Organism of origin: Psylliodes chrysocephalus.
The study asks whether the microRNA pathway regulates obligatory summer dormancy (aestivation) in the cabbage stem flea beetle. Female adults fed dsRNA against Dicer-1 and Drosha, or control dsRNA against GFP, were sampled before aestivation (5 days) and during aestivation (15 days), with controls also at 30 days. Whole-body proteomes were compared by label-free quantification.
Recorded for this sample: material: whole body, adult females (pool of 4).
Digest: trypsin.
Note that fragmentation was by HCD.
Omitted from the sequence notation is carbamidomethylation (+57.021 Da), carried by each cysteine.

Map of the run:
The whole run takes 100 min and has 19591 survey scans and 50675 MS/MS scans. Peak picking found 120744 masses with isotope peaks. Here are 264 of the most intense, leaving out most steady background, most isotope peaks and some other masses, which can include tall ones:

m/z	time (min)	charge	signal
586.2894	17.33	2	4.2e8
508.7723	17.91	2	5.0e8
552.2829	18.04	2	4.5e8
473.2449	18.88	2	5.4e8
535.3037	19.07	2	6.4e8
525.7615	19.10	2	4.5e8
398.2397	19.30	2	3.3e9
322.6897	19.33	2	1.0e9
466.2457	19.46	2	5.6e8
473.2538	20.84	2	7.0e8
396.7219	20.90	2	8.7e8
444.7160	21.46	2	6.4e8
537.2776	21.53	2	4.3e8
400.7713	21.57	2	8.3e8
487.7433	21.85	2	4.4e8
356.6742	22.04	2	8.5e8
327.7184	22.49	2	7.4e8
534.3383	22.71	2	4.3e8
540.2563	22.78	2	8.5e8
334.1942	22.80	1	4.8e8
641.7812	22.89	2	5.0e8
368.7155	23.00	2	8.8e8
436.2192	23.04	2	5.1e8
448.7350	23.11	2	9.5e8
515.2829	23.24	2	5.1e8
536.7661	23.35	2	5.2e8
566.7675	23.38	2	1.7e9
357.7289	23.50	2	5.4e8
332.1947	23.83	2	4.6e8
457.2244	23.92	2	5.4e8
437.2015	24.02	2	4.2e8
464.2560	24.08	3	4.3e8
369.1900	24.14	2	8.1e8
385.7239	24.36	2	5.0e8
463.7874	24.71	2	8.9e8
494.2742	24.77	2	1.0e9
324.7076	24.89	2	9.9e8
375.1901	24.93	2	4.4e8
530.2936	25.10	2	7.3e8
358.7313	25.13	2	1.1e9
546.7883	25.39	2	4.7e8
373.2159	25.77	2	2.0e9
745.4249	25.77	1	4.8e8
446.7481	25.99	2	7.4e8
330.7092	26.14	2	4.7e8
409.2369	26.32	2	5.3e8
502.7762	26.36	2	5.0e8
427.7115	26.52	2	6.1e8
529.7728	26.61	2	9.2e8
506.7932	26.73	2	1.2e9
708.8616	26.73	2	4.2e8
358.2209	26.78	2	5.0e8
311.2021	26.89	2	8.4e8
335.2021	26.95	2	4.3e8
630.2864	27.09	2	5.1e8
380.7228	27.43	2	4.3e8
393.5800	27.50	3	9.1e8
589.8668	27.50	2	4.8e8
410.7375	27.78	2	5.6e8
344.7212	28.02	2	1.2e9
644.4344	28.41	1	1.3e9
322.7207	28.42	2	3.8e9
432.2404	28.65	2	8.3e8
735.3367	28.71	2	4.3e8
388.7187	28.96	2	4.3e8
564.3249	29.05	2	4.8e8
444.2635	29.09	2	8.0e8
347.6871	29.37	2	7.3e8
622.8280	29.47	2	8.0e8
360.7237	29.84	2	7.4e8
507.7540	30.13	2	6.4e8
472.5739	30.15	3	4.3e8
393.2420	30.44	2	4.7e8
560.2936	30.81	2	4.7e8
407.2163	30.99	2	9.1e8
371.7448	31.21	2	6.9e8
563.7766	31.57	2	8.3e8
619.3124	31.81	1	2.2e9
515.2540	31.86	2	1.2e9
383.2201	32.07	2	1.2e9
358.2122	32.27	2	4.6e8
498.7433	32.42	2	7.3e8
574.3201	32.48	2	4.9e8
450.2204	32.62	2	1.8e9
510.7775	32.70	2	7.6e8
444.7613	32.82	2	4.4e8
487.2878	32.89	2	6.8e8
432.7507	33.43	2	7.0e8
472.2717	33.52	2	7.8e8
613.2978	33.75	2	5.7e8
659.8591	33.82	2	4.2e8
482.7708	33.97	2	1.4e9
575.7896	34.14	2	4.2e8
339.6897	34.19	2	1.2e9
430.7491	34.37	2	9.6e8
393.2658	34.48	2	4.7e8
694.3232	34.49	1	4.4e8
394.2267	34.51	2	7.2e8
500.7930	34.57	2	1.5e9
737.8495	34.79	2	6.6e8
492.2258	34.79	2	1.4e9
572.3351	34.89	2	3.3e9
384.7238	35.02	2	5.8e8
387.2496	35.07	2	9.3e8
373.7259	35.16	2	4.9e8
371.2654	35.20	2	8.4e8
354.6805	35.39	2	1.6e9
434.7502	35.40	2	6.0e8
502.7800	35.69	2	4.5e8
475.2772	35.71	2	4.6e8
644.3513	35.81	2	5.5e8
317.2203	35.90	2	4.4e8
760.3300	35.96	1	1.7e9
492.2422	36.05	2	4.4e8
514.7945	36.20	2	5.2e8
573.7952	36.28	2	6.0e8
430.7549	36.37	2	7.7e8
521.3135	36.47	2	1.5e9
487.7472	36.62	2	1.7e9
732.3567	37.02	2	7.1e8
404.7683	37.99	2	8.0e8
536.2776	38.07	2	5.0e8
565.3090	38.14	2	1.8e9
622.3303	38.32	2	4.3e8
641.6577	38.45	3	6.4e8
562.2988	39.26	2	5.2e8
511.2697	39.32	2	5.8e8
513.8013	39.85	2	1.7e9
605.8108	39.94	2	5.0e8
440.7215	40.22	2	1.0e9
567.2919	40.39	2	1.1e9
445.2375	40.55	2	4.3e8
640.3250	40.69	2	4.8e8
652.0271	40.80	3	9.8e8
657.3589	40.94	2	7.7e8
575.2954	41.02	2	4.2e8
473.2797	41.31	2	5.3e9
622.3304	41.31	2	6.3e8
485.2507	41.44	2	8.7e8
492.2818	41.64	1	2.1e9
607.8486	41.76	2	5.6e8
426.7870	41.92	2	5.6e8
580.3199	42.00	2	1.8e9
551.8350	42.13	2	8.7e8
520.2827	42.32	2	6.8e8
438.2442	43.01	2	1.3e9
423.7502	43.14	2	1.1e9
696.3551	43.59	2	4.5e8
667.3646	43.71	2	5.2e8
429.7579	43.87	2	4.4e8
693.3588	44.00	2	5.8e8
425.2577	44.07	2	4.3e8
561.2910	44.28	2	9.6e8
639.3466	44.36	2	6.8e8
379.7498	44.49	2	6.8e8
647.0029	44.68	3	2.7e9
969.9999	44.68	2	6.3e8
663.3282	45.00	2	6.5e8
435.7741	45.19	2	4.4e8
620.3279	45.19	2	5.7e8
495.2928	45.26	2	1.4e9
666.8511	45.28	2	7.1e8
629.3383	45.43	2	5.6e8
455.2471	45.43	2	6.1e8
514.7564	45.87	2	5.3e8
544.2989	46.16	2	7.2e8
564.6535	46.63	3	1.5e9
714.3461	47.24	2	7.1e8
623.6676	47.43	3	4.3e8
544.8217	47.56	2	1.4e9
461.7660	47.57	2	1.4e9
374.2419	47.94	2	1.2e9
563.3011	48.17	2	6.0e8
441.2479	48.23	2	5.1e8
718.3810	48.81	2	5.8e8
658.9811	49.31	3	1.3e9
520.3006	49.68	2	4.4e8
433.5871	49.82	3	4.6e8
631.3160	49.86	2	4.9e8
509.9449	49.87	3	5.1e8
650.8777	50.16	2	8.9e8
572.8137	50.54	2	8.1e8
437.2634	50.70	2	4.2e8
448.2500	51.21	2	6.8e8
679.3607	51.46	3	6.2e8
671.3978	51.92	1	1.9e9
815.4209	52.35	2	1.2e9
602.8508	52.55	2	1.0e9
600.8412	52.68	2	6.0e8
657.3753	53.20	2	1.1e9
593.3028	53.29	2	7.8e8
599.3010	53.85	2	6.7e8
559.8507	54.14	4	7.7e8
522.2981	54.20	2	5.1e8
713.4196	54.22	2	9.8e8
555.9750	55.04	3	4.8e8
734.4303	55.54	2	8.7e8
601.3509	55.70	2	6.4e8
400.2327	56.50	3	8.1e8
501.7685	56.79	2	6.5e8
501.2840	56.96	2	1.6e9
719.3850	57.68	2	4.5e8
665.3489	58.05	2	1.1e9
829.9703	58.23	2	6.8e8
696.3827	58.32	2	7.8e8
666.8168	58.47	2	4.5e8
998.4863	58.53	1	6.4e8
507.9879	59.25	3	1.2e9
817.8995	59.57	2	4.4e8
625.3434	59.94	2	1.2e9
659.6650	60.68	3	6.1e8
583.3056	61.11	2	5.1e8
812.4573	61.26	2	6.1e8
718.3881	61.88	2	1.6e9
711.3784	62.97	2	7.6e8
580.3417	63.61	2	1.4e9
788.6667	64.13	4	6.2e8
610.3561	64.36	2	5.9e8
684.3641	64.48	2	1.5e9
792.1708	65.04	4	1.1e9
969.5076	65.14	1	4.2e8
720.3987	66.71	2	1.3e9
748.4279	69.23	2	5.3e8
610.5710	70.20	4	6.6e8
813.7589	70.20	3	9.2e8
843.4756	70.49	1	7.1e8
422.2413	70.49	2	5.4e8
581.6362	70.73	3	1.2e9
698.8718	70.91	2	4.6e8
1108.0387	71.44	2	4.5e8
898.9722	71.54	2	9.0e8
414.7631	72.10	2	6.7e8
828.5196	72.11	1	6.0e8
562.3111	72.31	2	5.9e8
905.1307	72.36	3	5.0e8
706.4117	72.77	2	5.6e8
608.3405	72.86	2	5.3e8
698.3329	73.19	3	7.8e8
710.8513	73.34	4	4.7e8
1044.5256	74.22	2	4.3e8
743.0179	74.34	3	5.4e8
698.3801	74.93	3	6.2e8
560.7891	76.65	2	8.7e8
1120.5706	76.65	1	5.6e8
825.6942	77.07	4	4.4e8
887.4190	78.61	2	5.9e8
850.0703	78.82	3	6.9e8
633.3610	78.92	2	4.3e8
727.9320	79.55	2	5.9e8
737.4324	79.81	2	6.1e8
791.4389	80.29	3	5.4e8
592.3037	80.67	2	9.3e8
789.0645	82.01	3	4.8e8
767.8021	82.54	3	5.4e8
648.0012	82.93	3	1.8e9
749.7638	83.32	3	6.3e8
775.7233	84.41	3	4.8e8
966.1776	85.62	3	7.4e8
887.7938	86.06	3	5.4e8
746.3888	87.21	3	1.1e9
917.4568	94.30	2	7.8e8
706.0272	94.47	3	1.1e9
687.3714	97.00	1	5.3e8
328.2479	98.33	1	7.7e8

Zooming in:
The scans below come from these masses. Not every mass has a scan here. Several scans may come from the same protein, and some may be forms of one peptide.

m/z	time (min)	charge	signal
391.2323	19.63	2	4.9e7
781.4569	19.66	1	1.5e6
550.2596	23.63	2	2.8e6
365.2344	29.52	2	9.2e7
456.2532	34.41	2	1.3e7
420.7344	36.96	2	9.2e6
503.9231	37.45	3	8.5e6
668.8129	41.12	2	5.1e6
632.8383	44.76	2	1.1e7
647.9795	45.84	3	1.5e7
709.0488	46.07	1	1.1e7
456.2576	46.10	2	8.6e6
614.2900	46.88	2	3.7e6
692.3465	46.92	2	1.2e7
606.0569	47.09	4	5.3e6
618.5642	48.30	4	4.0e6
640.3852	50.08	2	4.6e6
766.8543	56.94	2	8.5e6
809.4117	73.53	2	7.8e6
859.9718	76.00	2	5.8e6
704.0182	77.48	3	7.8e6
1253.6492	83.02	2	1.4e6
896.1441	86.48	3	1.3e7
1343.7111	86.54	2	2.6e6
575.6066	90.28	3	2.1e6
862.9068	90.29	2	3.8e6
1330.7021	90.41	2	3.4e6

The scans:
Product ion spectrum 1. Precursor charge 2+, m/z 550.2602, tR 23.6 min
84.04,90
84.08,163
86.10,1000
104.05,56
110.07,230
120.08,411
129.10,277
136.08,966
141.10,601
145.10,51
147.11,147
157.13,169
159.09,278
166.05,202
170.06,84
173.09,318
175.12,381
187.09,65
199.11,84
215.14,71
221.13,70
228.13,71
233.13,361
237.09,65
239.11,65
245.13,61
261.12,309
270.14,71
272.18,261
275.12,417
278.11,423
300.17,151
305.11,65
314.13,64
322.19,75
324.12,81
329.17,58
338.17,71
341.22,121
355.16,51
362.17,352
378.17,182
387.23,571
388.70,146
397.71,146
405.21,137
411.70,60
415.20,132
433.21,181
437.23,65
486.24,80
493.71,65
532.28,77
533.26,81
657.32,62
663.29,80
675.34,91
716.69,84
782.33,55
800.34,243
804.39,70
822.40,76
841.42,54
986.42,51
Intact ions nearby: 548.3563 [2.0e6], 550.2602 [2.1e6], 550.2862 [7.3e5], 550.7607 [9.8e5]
Assigned peaks: -
Best hit: no confident match

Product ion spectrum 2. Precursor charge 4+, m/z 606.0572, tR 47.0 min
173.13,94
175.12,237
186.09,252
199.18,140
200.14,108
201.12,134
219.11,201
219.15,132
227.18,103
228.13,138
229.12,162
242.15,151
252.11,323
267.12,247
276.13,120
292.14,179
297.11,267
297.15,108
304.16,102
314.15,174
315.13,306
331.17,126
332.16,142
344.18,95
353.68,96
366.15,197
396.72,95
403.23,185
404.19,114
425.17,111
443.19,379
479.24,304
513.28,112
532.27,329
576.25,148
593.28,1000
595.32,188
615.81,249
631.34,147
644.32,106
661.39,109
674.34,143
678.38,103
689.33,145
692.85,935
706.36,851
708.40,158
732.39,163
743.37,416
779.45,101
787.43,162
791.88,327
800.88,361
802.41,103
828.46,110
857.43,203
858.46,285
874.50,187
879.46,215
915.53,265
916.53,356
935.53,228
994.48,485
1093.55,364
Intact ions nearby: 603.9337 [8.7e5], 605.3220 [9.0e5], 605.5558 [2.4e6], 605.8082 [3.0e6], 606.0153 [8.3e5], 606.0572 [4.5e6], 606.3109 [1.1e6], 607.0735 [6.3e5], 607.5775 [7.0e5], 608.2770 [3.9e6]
Assigned peaks:
internal-TV-CO: 173.13
y1: 175.12
internal-II-CO: 199.18
internal-NI-CO: 200.14
internal-TV: 201.12
internal-II: 227.18
internal-NI: 228.13
internal-ID: 229.12
b2: 252.11
internal-PGH: 292.14
b5²⁺: 297.15
y2: 304.16
b6²⁺: 353.68
b3: 366.15
y3: 403.23
b4: 479.24
y4: 532.27
b5-NH3: 576.25
b5: 593.28
y10²⁺: 615.81
y5: 631.34
y11²⁺: 644.32
b6-NH3: 689.33
y12²⁺: 692.85
b6: 706.36
y6: 732.39
y13²⁺: 743.37
y14-H2O²⁺: 791.88
y14²⁺: 800.88
y15²⁺: 857.43
y7: 879.46
y8: 994.48
y9: 1093.55
Best hit: NHNINIIDTPGHVDFTVEVER via the M+2 peak
Match probability: 99%
From: Elongation factor G, mitochondrial (PSYICH_LOCUS13301, A0A9P0DBA2)

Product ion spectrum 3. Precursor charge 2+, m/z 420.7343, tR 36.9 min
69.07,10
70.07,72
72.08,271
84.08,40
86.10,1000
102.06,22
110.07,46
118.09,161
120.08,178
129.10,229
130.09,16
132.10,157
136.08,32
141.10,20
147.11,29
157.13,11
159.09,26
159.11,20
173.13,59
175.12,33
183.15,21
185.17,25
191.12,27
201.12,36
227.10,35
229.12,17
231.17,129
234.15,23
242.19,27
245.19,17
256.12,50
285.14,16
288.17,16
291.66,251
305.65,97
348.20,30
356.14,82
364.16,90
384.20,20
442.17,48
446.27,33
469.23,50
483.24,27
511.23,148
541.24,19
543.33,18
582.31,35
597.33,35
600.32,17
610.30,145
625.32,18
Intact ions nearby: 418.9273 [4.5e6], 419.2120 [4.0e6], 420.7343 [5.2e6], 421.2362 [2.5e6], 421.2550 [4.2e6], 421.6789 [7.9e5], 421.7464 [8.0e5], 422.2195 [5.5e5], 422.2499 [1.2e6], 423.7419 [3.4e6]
Assigned peaks: -
Best hit: none found

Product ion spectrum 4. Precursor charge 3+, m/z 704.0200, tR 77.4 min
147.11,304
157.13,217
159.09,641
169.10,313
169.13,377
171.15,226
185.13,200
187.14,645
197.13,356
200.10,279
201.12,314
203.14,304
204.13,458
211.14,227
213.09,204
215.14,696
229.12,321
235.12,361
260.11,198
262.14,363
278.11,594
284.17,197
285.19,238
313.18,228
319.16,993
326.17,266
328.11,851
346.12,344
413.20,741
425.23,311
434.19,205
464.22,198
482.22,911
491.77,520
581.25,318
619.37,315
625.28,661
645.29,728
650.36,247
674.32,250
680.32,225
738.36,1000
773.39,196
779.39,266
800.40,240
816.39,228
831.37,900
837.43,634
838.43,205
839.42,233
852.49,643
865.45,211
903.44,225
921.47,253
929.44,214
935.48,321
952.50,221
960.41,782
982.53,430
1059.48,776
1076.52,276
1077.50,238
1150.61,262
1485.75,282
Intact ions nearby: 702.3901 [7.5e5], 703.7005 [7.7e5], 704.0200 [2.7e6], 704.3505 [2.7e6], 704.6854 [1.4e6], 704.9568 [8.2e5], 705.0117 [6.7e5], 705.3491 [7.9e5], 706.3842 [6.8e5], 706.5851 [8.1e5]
Assigned peaks:
y1: 147.11
b2-H2O: 260.11
b2: 278.11
y6: 800.40
b8-H2O: 903.44
b8: 921.47
y7: 929.44
y8-NH3: 1059.48
y8: 1076.52
y12: 1485.75
Best hit: YNLPHPQAIFELDFFMK
Match probability: 90%
From: NAD-dependent protein deacetylase (PSYICH_LOCUS12715, A0A9P0GJQ4)

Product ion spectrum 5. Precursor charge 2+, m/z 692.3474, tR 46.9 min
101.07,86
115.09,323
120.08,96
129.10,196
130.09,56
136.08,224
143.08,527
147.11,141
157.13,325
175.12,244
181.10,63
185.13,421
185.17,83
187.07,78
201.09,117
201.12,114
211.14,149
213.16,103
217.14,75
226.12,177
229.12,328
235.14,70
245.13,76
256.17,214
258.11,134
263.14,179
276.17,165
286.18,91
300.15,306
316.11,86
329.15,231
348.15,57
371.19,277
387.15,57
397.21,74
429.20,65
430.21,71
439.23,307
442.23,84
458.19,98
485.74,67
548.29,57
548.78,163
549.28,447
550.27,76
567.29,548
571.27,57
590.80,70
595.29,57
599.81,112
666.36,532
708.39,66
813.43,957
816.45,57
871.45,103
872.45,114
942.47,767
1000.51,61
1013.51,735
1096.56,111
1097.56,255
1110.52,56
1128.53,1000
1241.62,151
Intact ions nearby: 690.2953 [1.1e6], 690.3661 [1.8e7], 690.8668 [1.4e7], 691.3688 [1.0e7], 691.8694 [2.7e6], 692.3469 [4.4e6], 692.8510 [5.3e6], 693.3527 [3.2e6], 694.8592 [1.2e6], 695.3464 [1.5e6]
Assigned peaks:
imm. Q: 101.07
a2: 115.09
imm. F: 120.08
imm. Y: 136.08
b2: 143.08
internal-AL-CO: 157.13
y1: 175.12
internal-AL: 185.13
internal-DA: 187.07
internal-AE: 201.09
internal-LD-CO: 201.12
internal-LD: 229.12
b3: 256.17
y2: 276.17
internal-ALD: 300.15
internal-DAE: 316.11
internal-AEF: 348.15
b4: 371.19
internal-LDAE: 429.20
y3: 439.23
b5: 442.23
y4-H2O: 549.28
y4: 567.29
b6: 571.27
y5: 666.36
y6: 813.43
y7: 942.47
y8: 1013.51
y9-H2O: 1110.52
y9: 1128.53
y10: 1241.62
Best hit: AALDAEFVQYTR
Match probability: 99%
From: F-actin-capping protein subunit alpha (PSYICH_LOCUS2930, A0A9P0CCM1)

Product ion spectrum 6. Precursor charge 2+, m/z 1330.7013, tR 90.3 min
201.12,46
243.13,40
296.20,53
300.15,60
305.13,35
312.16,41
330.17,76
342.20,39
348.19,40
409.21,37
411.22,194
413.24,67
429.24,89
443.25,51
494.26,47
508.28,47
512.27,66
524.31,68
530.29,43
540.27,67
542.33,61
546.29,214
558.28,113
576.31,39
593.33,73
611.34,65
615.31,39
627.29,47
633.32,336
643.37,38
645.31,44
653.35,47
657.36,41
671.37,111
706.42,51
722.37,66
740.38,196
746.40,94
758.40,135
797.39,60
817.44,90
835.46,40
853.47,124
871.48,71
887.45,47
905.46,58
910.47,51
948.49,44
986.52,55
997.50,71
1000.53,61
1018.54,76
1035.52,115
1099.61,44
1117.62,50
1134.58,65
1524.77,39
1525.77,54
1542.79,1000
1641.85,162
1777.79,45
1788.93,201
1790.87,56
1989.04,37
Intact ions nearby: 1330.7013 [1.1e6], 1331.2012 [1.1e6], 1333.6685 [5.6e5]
Assigned peaks:
a2: 201.12
internal-LE: 243.13
internal-PVV: 296.20
internal-VPD: 312.16
internal-SLE: 330.17
b3: 342.20
y3: 348.19
internal-VPDP: 409.21
b4-H2O: 411.22
b4: 429.24
internal-LSLE: 443.25
internal-PDPVV: 508.28
b5-H2O: 524.31
b5: 542.33
y5: 546.29
y6-H2O: 615.31
y6: 633.32
a6: 643.37
b6-H2O: 653.35
b6: 671.37
b7-H2O: 740.38
y7: 746.40
b7: 758.40
y8: 817.44
b8-H2O: 853.47
b8: 871.48
y9: 948.49
y19-NH3²⁺: 986.52
b9-H2O: 1000.53
b9: 1018.54
y10: 1035.52
b10-H2O: 1099.61
b10: 1117.62
y11: 1134.58
y15-H2O: 1524.77
y15-NH3: 1525.77
y15: 1542.79
y16: 1641.85
y17: 1788.93
y19: 1989.04
Best hit: LDLSLESIFVPDPVVSMAISPTNSK via the M+1 peak
Match probability: 99%
From: Elongation factor G, mitochondrial (PSYICH_LOCUS13301, A0A9P0DBA2)

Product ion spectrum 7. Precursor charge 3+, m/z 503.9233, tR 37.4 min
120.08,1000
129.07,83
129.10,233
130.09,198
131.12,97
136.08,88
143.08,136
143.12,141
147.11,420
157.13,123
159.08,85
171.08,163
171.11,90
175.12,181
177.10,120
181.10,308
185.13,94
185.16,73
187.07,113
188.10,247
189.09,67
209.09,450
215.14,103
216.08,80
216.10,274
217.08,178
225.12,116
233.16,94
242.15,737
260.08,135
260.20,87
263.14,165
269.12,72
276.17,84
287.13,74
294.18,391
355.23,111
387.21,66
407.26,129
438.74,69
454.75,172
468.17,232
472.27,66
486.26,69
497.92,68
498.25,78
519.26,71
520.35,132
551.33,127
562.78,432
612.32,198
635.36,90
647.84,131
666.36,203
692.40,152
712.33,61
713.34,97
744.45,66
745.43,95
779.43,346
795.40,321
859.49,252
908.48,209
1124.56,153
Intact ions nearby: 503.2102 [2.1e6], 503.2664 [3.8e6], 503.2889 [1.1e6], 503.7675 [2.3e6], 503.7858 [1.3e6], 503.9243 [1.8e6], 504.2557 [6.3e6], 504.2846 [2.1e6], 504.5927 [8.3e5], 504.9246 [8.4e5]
Assigned peaks:
imm. F: 120.08
y1: 175.12
a2: 188.10
b2: 216.10
b3-H2O: 269.12
y4²⁺: 276.17
b3: 287.13
y7²⁺: 454.75
precursor-H2O³⁺: 497.92
precursor-NH3³⁺: 498.25
y8²⁺: 519.26
y4: 551.33
y9²⁺: 562.78
y10²⁺: 612.32
y11²⁺: 647.84
y5: 666.36
y6: 795.40
y7: 908.48
y9: 1124.56
Best hit: NTAVSEIEDTFKR
Match probability: 99%
From: V-type proton ATPase subunit F (PSYICH_LOCUS2141, A0A9P0G843)

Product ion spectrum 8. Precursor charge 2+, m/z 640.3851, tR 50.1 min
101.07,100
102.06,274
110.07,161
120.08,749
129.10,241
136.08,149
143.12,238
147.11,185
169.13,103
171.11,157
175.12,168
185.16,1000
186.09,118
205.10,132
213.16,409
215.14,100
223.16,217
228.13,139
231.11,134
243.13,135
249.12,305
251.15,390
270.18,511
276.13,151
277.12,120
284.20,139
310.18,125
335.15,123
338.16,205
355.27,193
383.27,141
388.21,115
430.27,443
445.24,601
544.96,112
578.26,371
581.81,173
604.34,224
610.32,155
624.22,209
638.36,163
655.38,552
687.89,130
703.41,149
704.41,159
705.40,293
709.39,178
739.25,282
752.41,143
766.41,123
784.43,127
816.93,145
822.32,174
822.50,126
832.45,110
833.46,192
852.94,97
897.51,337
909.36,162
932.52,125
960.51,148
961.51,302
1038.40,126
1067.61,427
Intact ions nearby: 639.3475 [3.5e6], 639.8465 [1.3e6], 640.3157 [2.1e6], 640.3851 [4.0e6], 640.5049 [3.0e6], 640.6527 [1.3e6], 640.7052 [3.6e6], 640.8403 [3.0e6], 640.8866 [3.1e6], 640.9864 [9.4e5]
Assigned peaks:
imm. E: 102.06
y1-H2O: 129.10
y1: 147.11
a2: 185.16
b2: 213.16
b3: 270.18
internal-IGI: 284.20
a4: 355.27
b4: 383.27
y4: 445.24
y6-NH3: 638.36
y6: 655.38
y7-H2O: 766.41
y7: 784.43
y8: 897.51
y10: 1067.61
Best hit: VIGILEPLPSNK
Match probability: 99%
From: Elongation factor G, mitochondrial (PSYICH_LOCUS13301, A0A9P0DBA2)
Probable co-eluting peptide: FGLGAEVGISTAR/2 at m/z 639.35, with y1 175.12, b2 205.10, y6 604.34, y7 703.41, y8 832.45, y10 960.51

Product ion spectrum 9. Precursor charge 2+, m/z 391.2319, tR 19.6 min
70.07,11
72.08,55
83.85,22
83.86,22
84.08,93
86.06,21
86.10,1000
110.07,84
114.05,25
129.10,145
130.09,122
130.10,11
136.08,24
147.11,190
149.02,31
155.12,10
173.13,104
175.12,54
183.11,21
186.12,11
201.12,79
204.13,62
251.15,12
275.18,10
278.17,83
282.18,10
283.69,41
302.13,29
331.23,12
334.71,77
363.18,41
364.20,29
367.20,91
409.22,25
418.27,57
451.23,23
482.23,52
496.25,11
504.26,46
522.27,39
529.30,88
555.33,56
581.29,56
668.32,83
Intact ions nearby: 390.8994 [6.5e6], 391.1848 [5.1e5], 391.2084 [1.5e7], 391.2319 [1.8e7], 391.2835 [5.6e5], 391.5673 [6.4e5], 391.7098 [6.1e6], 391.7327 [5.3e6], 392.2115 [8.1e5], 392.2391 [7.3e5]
Assigned peaks:
imm. K-NH3: 84.08
a1: 86.06
imm. L/I: 86.10
imm. H: 110.07
b1: 114.05
y1-H2O: 129.10
y1-NH3: 130.09
y1: 147.11
y4-NH3²⁺: 201.12
internal-LH: 251.15
y5²⁺: 278.17
y3: 331.23
y6²⁺: 334.71
b3: 364.20
internal-LHSA: 409.22
y4: 418.27
b4: 451.23
b5-H2O: 504.26
b5: 522.27
y5: 555.33
Best hit: [+42.0106]-ALHSAIK
Match probability: 99%
From: V-type proton ATPase subunit F (PSYICH_LOCUS2141, A0A9P0G843)

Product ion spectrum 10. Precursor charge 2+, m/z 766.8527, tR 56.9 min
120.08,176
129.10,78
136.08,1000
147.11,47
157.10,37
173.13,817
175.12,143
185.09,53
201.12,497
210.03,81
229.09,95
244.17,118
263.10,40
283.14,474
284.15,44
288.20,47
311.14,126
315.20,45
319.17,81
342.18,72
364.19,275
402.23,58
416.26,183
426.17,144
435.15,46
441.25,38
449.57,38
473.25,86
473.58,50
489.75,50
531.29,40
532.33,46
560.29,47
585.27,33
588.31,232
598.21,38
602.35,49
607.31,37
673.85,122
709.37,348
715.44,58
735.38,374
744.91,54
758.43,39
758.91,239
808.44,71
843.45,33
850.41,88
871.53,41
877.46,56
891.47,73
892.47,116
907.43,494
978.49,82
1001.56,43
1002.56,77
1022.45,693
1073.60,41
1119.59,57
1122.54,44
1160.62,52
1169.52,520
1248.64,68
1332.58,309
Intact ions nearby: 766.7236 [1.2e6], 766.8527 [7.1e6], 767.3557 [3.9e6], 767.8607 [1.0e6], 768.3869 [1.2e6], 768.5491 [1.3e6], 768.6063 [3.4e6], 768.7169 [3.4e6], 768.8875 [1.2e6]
Assigned peaks:
imm. F: 120.08
imm. Y: 136.08
a2: 173.13
y1: 175.12
b2: 201.12
internal-FD: 263.10
internal-YF-CO: 283.14
y2: 288.20
internal-YF: 311.14
b3: 364.19
y3: 416.26
internal-YFD: 426.17
internal-FDGD: 435.15
y4: 531.29
y10²⁺: 585.27
y5: 588.31
y6: 735.38
y7: 850.41
y8: 907.43
y9: 1022.45
y10: 1169.52
y11: 1332.58
Best hit: SIYFDGDFGDQIR
Match probability: 99%
From: Elongation factor G, mitochondrial (PSYICH_LOCUS13301, A0A9P0DBA2)

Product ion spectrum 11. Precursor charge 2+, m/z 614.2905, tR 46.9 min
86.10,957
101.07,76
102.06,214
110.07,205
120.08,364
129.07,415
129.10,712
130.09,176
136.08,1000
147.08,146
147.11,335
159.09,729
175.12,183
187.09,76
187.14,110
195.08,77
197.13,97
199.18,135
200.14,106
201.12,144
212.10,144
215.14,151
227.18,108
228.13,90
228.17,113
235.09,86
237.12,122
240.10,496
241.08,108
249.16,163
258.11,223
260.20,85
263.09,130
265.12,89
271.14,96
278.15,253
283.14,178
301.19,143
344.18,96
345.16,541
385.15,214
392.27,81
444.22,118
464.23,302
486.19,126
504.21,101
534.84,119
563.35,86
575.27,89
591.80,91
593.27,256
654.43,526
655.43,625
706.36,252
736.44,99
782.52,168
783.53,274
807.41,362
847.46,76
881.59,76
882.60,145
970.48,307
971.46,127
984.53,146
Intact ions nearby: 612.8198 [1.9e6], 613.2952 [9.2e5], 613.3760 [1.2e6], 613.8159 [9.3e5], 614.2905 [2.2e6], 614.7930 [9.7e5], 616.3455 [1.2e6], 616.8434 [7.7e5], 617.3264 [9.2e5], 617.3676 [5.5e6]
Assigned peaks:
imm. L/I: 86.10
imm. Q: 101.07
a1: 102.06
y1-H2O: 129.10
y1-NH3: 130.09
imm. Y: 136.08
y1: 147.11
imm. W: 159.09
internal-TL-CO: 187.14
internal-TL-H2O: 197.13
internal-TL: 215.14
internal-YT-CO: 237.12
b2-H2O: 240.10
b2-NH3: 241.08
b2: 258.11
internal-YT: 265.12
y2: 278.15
internal-TLE: 344.18
y3: 464.23
b4-H2O: 504.21
y4-H2O: 575.27
y4: 593.27
y5: 706.36
y6: 807.41
y7: 970.48
Best hit: EQYTLEWMK
Match probability: 99%
From: NAD-dependent protein deacetylase (PSYICH_LOCUS12715, A0A9P0GJQ4)

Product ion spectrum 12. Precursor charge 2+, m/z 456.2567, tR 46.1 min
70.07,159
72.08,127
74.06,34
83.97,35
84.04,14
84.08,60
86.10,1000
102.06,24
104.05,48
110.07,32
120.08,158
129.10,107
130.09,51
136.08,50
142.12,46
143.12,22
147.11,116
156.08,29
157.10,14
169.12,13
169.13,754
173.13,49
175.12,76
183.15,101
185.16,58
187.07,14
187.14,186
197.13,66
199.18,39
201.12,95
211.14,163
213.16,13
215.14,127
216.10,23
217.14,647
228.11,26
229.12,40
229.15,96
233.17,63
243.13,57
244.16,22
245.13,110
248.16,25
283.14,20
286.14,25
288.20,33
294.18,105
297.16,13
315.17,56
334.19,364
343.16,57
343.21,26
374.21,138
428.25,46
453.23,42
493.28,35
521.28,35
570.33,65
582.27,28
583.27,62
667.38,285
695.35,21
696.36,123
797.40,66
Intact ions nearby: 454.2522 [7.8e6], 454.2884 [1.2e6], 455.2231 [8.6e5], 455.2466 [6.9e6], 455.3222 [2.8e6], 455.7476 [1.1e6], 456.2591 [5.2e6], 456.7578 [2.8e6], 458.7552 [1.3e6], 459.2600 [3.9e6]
Assigned peaks: -
Best hit: no peptide assigned

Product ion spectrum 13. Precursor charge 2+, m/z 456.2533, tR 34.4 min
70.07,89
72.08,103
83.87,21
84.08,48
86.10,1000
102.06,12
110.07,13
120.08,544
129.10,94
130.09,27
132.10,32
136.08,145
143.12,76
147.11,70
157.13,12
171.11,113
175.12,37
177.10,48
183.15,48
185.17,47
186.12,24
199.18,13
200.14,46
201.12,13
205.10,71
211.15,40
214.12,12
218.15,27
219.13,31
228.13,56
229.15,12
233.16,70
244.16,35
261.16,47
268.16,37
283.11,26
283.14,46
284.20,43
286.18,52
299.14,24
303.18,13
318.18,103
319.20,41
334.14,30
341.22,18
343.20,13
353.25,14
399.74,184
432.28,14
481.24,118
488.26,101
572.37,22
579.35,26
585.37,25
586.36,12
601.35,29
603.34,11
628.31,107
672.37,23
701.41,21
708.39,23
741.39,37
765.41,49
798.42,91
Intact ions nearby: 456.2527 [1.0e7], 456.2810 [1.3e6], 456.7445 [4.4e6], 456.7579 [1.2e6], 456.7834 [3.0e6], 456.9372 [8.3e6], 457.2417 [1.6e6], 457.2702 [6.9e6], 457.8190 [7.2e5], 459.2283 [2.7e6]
Assigned peaks:
imm. K-NH3: 84.08
imm. L/I: 86.10
imm. F: 120.08
y1-H2O: 129.10
y1-NH3: 130.09
imm. Y: 136.08
a2: 143.12
y1: 147.11
b2: 171.11
y2: 261.16
b3: 284.20
y3: 318.18
y4: 481.24
y5: 628.31
y6: 741.39
y7: 798.42
Best hit: LGLFYGNK
Match probability: 99%
From: AP-2 complex subunit alpha (PSYICH_LOCUS4637, A0A9P0CQT6)

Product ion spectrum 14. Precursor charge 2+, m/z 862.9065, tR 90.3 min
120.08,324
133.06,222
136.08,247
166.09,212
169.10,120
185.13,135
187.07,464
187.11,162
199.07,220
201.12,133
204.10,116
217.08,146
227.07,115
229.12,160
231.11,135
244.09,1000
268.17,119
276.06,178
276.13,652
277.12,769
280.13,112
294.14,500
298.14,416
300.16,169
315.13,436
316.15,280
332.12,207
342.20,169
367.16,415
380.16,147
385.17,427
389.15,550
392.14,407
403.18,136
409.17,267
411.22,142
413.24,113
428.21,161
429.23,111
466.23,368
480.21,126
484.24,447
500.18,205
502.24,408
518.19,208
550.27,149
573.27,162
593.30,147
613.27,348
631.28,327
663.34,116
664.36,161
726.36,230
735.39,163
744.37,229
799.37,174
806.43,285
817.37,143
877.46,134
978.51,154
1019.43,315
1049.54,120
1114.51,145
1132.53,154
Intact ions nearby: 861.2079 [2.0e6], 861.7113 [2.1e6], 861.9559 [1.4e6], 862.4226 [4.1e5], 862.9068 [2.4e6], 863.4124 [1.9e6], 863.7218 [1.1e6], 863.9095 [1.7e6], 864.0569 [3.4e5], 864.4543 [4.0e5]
Assigned peaks:
imm. F: 120.08
y1: 166.09
internal-SV-H2O: 169.10
internal-LA: 185.13
internal-AD: 187.07
internal-SV: 187.11
b2-H2O: 199.07
internal-VE-CO: 201.12
b2: 217.08
internal-VE: 229.12
internal-DQ: 244.09
internal-CD: 276.06
y2-H2O: 276.13
y2-NH3: 277.12
y2: 294.14
b3-H2O: 298.14
internal-LAD: 300.16
internal-ADQ: 315.13
b3: 316.15
internal-VEL: 342.20
b4-H2O: 385.17
internal-LCD: 389.15
y3-NH3: 392.14
b4: 403.18
y3: 409.17
internal-DLLA: 413.24
internal-LADQ: 428.21
internal-SVEL: 429.23
y4: 480.21
b5-H2O: 484.24
internal-ELCD: 518.19
y5: 593.30
b6-H2O: 613.27
b6: 631.28
b7-H2O: 726.36
b7: 744.37
b9: 1019.43
b10-H2O: 1114.51
b10: 1132.53
Best hit: ESVSVELCDLLADQF
Match probability: 99%
From: AP-2 complex subunit alpha (PSYICH_LOCUS4637, A0A9P0CQT6)

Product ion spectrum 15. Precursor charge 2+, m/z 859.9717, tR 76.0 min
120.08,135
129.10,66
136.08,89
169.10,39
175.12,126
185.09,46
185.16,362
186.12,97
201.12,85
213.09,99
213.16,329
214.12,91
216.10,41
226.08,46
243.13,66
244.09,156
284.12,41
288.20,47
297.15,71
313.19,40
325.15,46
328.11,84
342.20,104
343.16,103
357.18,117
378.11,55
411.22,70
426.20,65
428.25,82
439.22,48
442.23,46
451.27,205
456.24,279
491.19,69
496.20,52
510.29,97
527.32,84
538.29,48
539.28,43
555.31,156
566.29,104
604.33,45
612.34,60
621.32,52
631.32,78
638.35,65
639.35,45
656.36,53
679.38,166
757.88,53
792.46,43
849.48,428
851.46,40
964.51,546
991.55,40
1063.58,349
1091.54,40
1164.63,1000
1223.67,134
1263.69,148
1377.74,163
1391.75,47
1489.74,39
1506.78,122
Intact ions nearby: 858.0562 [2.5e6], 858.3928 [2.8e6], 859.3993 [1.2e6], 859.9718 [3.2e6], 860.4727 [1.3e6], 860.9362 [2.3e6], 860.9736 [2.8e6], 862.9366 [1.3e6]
Assigned peaks:
imm. Y: 136.08
y1: 175.12
a2: 185.16
internal-NV-CO: 186.12
internal-VT: 201.12
b2: 213.16
internal-NV: 214.12
internal-EN-CO: 216.10
internal-EN-H2O: 226.08
internal-LE: 243.13
internal-EN: 244.09
y2: 288.20
internal-ENV-H2O: 325.15
b3: 342.20
internal-ENV: 343.16
internal-LEN: 357.18
a4: 428.25
b4-NH3: 439.22
y3: 451.27
b4: 456.24
a5: 527.32
b5-NH3: 538.29
b5: 555.31
y4: 566.29
b6-H2O: 638.35
b6: 656.36
y5: 679.38
y6: 792.46
y7: 849.48
precursor-NH3²⁺: 851.46
y8: 964.51
y9: 1063.58
y10: 1164.63
y11: 1263.69
y12: 1377.74
y13-NH3: 1489.74
y13: 1506.78
Best hit: VLENVTVDGIIDYIR
Match probability: 99%
From: NAD-dependent protein deacetylase (PSYICH_LOCUS12715, A0A9P0GJQ4)

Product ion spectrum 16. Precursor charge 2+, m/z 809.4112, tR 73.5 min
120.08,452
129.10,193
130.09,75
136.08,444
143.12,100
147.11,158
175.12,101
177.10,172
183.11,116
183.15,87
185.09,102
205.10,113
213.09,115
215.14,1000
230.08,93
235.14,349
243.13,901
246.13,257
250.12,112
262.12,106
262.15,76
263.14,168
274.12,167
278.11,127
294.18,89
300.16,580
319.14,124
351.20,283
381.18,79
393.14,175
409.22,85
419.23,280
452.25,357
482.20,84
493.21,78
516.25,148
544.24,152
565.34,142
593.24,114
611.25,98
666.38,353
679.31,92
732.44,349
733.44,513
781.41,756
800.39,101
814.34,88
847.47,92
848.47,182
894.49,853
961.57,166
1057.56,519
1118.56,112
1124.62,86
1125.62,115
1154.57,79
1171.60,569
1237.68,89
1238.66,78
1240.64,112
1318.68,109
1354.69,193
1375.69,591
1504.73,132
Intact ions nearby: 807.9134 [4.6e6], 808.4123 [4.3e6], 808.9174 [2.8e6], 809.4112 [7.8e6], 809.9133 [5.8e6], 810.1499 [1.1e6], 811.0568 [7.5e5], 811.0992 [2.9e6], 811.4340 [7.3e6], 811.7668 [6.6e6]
Assigned peaks:
imm. F: 120.08
y1-H2O: 129.10
y1-NH3: 130.09
imm. Y: 136.08
y1: 147.11
internal-GF-CO: 177.10
internal-GF: 205.10
a2: 215.14
b2: 243.13
internal-NY-CO: 250.12
internal-FN: 262.12
internal-NY: 278.11
y2: 294.18
b3: 300.16
internal-GFN: 319.14
y3: 351.20
internal-LTGF: 419.23
y4: 452.25
internal-GFNY: 482.20
b5-NH3: 544.24
y5: 565.34
y6: 666.38
y7: 781.41
y8: 894.49
y9: 1057.56
y10-NH3: 1154.57
y10: 1171.60
y11: 1318.68
y12: 1375.69
y13: 1504.73
Best hit: IEGFNYIDTLTGFK
Match probability: 99%
From: Phosphoglucomutase-2 (PSYICH_LOCUS2845, A0A9P0CMF2)

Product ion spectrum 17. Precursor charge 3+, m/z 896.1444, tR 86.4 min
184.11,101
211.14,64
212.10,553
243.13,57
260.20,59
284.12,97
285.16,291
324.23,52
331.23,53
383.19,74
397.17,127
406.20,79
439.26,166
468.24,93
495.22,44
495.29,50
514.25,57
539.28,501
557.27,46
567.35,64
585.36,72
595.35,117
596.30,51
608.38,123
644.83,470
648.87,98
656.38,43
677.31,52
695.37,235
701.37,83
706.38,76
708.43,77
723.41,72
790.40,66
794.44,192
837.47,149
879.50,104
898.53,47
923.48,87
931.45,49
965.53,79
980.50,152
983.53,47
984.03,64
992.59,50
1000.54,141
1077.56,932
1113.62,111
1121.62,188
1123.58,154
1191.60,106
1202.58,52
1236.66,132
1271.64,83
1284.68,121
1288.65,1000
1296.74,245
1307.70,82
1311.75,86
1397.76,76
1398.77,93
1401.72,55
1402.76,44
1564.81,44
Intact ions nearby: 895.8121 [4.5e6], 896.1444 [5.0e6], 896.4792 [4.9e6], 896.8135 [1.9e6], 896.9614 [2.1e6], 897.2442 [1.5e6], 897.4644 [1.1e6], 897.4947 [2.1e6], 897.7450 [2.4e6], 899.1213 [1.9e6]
Assigned peaks:
internal-PN-CO: 184.11
internal-PL: 211.14
internal-PN: 212.10
internal-LE: 243.13
y2: 260.20
internal-PGE: 284.12
b3: 285.16
internal-PLL: 324.23
y3: 331.23
internal-PGEV: 383.19
internal-LEY: 406.20
internal-PLLD: 439.26
b5: 495.29
y10²⁺: 539.28
internal-PLLDGV: 595.35
y11²⁺: 596.30
b6: 608.38
y12²⁺: 644.83
y6: 695.37
y13²⁺: 701.37
b7-NH3: 706.38
b7: 723.41
y7: 794.44
b9: 879.50
y8: 923.48
y9: 980.50
b10: 992.59
y10: 1077.56
b11: 1121.62
y11: 1191.60
y12-NH3: 1271.64
b12: 1284.68
y12: 1288.65
b13: 1397.76
b13 13C: 1398.77
y13: 1401.72
y14: 1564.81
Best hit: GVQPLLDGVLEYLPNPGEVSNYALK via the M+1 peak
Match probability: 99%
From: Elongation factor G, mitochondrial (PSYICH_LOCUS13301, A0A9P0DBA2)

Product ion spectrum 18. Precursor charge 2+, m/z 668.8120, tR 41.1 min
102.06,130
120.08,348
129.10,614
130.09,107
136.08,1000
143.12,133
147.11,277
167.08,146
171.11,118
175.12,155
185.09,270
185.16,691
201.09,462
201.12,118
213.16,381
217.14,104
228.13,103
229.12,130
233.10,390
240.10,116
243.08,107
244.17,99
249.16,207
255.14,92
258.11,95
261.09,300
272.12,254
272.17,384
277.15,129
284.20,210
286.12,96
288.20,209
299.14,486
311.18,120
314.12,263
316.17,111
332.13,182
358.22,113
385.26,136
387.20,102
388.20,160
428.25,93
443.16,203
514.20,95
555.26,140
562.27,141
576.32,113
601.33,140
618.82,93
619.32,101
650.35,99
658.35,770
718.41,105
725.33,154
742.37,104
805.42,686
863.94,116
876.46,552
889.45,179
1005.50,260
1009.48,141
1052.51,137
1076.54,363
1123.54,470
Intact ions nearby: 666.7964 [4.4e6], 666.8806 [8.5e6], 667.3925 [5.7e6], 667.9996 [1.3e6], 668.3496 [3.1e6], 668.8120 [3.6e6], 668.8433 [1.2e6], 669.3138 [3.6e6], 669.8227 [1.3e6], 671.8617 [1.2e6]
Assigned peaks:
a1: 102.06
imm. F: 120.08
y1: 175.12
a2: 233.10
b2-H2O: 243.08
y2-NH3: 255.14
b2: 261.09
internal-AEA: 272.12
y2: 272.17
b3-H2O: 314.12
b3: 332.13
y3: 385.26
b4-H2O: 443.16
b5-H2O: 514.20
y5: 601.33
y6: 658.35
y7: 805.42
y8: 876.46
y9: 1005.50
y10: 1076.54
Best hit: EMAEAFGSEIPR
Match probability: 99%
From: AP-2 complex subunit alpha (PSYICH_LOCUS4637, A0A9P0CQT6)

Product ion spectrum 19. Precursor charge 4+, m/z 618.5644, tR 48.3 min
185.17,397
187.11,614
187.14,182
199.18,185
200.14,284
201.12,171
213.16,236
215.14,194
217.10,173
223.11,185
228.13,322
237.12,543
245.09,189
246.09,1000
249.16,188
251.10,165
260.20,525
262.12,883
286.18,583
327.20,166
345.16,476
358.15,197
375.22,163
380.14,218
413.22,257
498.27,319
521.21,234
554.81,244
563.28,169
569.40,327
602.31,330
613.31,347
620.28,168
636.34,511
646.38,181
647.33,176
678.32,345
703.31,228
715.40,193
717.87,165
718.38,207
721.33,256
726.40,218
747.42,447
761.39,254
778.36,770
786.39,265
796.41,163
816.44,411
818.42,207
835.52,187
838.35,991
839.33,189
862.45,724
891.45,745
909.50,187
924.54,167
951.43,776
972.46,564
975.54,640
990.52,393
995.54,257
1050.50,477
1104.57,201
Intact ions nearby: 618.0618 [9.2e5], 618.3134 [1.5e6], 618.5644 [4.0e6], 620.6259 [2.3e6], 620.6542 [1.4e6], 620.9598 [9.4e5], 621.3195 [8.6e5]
Assigned peaks:
y2: 260.20
y8²⁺: 498.27
b4: 521.21
y9²⁺: 554.81
y5: 569.40
b5: 620.28
y10²⁺: 636.34
b6-H2O: 703.31
y11²⁺: 717.87
y11²⁺ 13C: 718.38
b6: 721.33
y12²⁺: 761.39
y13²⁺: 818.42
y8: 995.54
Best hit: YGYHVTLNSYYICHEPLVIK via the M+2 peak
Match probability: 99%
From: Phosphoglucomutase-2 (PSYICH_LOCUS2845, A0A9P0CMF2)

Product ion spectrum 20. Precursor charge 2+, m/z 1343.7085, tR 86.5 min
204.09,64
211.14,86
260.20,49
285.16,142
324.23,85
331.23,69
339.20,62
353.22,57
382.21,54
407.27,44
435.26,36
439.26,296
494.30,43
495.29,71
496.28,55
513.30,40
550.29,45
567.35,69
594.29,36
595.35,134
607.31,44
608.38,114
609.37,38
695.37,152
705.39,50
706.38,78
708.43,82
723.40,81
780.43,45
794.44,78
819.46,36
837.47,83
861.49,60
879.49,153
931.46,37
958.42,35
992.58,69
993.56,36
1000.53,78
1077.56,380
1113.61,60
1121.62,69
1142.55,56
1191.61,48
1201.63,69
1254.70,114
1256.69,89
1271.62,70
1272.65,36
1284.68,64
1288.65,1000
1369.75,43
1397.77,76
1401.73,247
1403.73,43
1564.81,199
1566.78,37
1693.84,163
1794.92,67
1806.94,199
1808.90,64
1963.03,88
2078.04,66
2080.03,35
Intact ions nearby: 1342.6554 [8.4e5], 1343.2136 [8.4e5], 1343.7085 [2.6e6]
Assigned peaks:
internal-PL: 211.14
y2: 260.20
b3: 285.16
internal-PLL: 324.23
y3: 331.23
internal-QPL: 339.20
b4: 382.21
internal-PLLD: 439.26
y4: 494.30
b5: 495.29
internal-PLLDG: 496.28
internal-PNPGEV: 594.29
internal-PLLDGV: 595.35
b6: 608.38
y6: 695.37
b7-H2O: 705.39
b7-NH3: 706.38
b7: 723.40
b8: 780.43
y7: 794.44
b9-H2O: 861.49
b9: 879.49
b10: 992.58
y10: 1077.56
b11: 1121.62
y11: 1191.61
a12: 1256.69
y12-NH3: 1271.62
b12: 1284.68
y12: 1288.65
b13: 1397.77
y13: 1401.73
y14: 1564.81
y15: 1693.84
y16: 1806.94
y18: 1963.03
y19: 2078.04
Best hit: GVQPLLDGVLEYLPNPGEVSNYALK via the M+1 peak
Match probability: 99%
From: Elongation factor G, mitochondrial (PSYICH_LOCUS13301, A0A9P0DBA2)

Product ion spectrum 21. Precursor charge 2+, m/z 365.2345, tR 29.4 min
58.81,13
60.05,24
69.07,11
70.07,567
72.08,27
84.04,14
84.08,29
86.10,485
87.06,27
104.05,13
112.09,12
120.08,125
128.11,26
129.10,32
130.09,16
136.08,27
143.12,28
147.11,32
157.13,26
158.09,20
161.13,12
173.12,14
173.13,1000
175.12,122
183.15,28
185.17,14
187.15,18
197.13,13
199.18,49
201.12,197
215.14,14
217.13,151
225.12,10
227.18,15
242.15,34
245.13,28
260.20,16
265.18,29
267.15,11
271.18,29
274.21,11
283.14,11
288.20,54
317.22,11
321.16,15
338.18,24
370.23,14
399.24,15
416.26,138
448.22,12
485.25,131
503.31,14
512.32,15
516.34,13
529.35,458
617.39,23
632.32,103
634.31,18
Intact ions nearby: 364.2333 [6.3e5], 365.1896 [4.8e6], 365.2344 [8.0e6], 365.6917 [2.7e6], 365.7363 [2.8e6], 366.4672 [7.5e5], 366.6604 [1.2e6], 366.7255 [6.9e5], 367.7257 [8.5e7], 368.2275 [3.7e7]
Assigned peaks: -
Best hit: no confident match

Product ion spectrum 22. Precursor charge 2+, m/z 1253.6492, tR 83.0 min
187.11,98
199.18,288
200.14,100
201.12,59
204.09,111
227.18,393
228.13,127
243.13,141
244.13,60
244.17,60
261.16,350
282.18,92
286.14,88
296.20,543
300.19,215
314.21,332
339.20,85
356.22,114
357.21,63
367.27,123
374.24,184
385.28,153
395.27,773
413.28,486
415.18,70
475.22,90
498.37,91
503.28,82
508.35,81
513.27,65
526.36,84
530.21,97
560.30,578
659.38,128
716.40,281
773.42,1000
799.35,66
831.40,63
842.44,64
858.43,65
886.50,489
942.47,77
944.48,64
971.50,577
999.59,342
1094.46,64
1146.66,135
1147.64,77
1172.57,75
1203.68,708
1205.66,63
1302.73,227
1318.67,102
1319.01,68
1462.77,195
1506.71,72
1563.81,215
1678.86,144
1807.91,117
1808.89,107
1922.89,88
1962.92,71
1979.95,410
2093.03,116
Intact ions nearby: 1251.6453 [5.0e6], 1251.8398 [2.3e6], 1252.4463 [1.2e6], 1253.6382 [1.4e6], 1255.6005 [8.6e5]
Assigned peaks:
internal-SV: 187.11
a2: 199.18
internal-IN-CO: 200.14
internal-IS: 201.12
b2: 227.18
internal-IN: 228.13
internal-EI: 243.13
y2-NH3: 244.13
y2: 261.16
internal-ISV-H2O: 282.18
internal-IGD: 286.14
b3-H2O: 296.20
internal-ISV: 300.19
b3: 314.21
y3-NH3: 357.21
y3: 374.24
a4: 385.28
b4-H2O: 395.27
b4: 413.28
internal-IGDE: 415.18
a5: 498.37
y4: 503.28
b5-H2O: 508.35
b5: 526.36
y5: 560.30
y6: 659.38
y7: 716.40
y8: 773.42
y9: 886.50
b9: 942.47
y10: 999.59
y11: 1146.66
y12: 1203.68
y13: 1302.73
y14: 1462.77
b14: 1506.71
y15: 1563.81
y16: 1678.86
y17: 1807.91
y18: 1922.89
y19-NH3: 1962.92
y19: 1979.95
y20: 2093.03
Best hit: LISVIGDEDTCVGFLLGGVGEINK via the M+1 peak
Match probability: 99%
From: V-type proton ATPase subunit F (PSYICH_LOCUS2141, A0A9P0G843)

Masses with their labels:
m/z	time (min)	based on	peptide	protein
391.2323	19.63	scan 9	[+42.0106]-ALHSAIK	V-type proton ATPase subunit F (A0A9P0G843)
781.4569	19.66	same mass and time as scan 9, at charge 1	[+42.0106]-ALHSAIK	V-type proton ATPase subunit F (A0A9P0G843)
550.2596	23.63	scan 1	unassigned	-
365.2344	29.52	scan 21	unassigned	-
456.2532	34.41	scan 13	LGLFYGNK	AP-2 complex subunit alpha (A0A9P0CQT6)
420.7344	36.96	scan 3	unassigned	-
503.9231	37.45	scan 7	NTAVSEIEDTFKR	V-type proton ATPase subunit F (A0A9P0G843)
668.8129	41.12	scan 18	EMAEAFGSEIPR	AP-2 complex subunit alpha (A0A9P0CQT6)
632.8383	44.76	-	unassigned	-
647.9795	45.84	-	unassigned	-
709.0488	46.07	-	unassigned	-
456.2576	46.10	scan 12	unassigned	-
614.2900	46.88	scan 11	EQYTLEWMK	NAD-dependent protein deacetylase (A0A9P0GJQ4)
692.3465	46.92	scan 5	AALDAEFVQYTR	F-actin-capping protein subunit alpha (A0A9P0CCM1)
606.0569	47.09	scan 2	NHNINIIDTPGHVDFTVEVER via the M+2 peak	Elongation factor G, mitochondrial (A0A9P0DBA2)
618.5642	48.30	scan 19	YGYHVTLNSYYICHEPLVIK via the M+2 peak	Phosphoglucomutase-2 (A0A9P0CMF2)
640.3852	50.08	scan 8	VIGILEPLPSNK	Elongation factor G, mitochondrial (A0A9P0DBA2)
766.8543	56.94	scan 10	SIYFDGDFGDQIR	Elongation factor G, mitochondrial (A0A9P0DBA2)
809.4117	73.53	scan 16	IEGFNYIDTLTGFK	Phosphoglucomutase-2 (A0A9P0CMF2)
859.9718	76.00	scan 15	VLENVTVDGIIDYIR	NAD-dependent protein deacetylase (A0A9P0GJQ4)
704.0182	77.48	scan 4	YNLPHPQAIFELDFFMK	NAD-dependent protein deacetylase (A0A9P0GJQ4)
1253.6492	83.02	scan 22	LISVIGDEDTCVGFLLGGVGEINK via the M+1 peak	V-type proton ATPase subunit F (A0A9P0G843)
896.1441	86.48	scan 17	GVQPLLDGVLEYLPNPGEVSNYALK via the M+1 peak	Elongation factor G, mitochondrial (A0A9P0DBA2)
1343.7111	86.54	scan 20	GVQPLLDGVLEYLPNPGEVSNYALK via the M+1 peak	Elongation factor G, mitochondrial (A0A9P0DBA2)
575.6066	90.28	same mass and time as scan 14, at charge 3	ESVSVELCDLLADQF	AP-2 complex subunit alpha (A0A9P0CQT6)
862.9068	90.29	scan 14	ESVSVELCDLLADQF	AP-2 complex subunit alpha (A0A9P0CQT6)
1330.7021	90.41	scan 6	LDLSLESIFVPDPVVSMAISPTNSK via the M+1 peak	Elongation factor G, mitochondrial (A0A9P0DBA2)

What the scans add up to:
- Scans 2, 6, 8, 10, 17 and 20: 5 peptides of Elongation factor G, mitochondrial (PSYICH_LOCUS13301, A0A9P0DBA2). These scans cover residues 106-126, 215-227, 298-322, 428-452 and 543-554 of its 743 residues.
- Scans 4, 11 and 15: 3 peptides of NAD-dependent protein deacetylase (PSYICH_LOCUS12715, A0A9P0GJQ4). These scans cover residues 69-83, 121-137 and 211-219 of its 426 residues.
- Scans 7, 9 and 22: 3 peptides of V-type proton ATPase subunit F (PSYICH_LOCUS2141, A0A9P0G843). These scans cover residues 2-8, 11-34 and 46-58 of its 122 residues.
- Scans 13, 14 and 18: 3 peptides of AP-2 complex subunit alpha (PSYICH_LOCUS4637, A0A9P0CQT6). These scans cover residues 141-152, 763-770 and 951-965 of its 965 residues.
- Scans 16 and 19: 2 peptides of Phosphoglucomutase-2 (PSYICH_LOCUS2845, A0A9P0CMF2). These scans cover residues 375-388 and 457-476 of its 599 residues.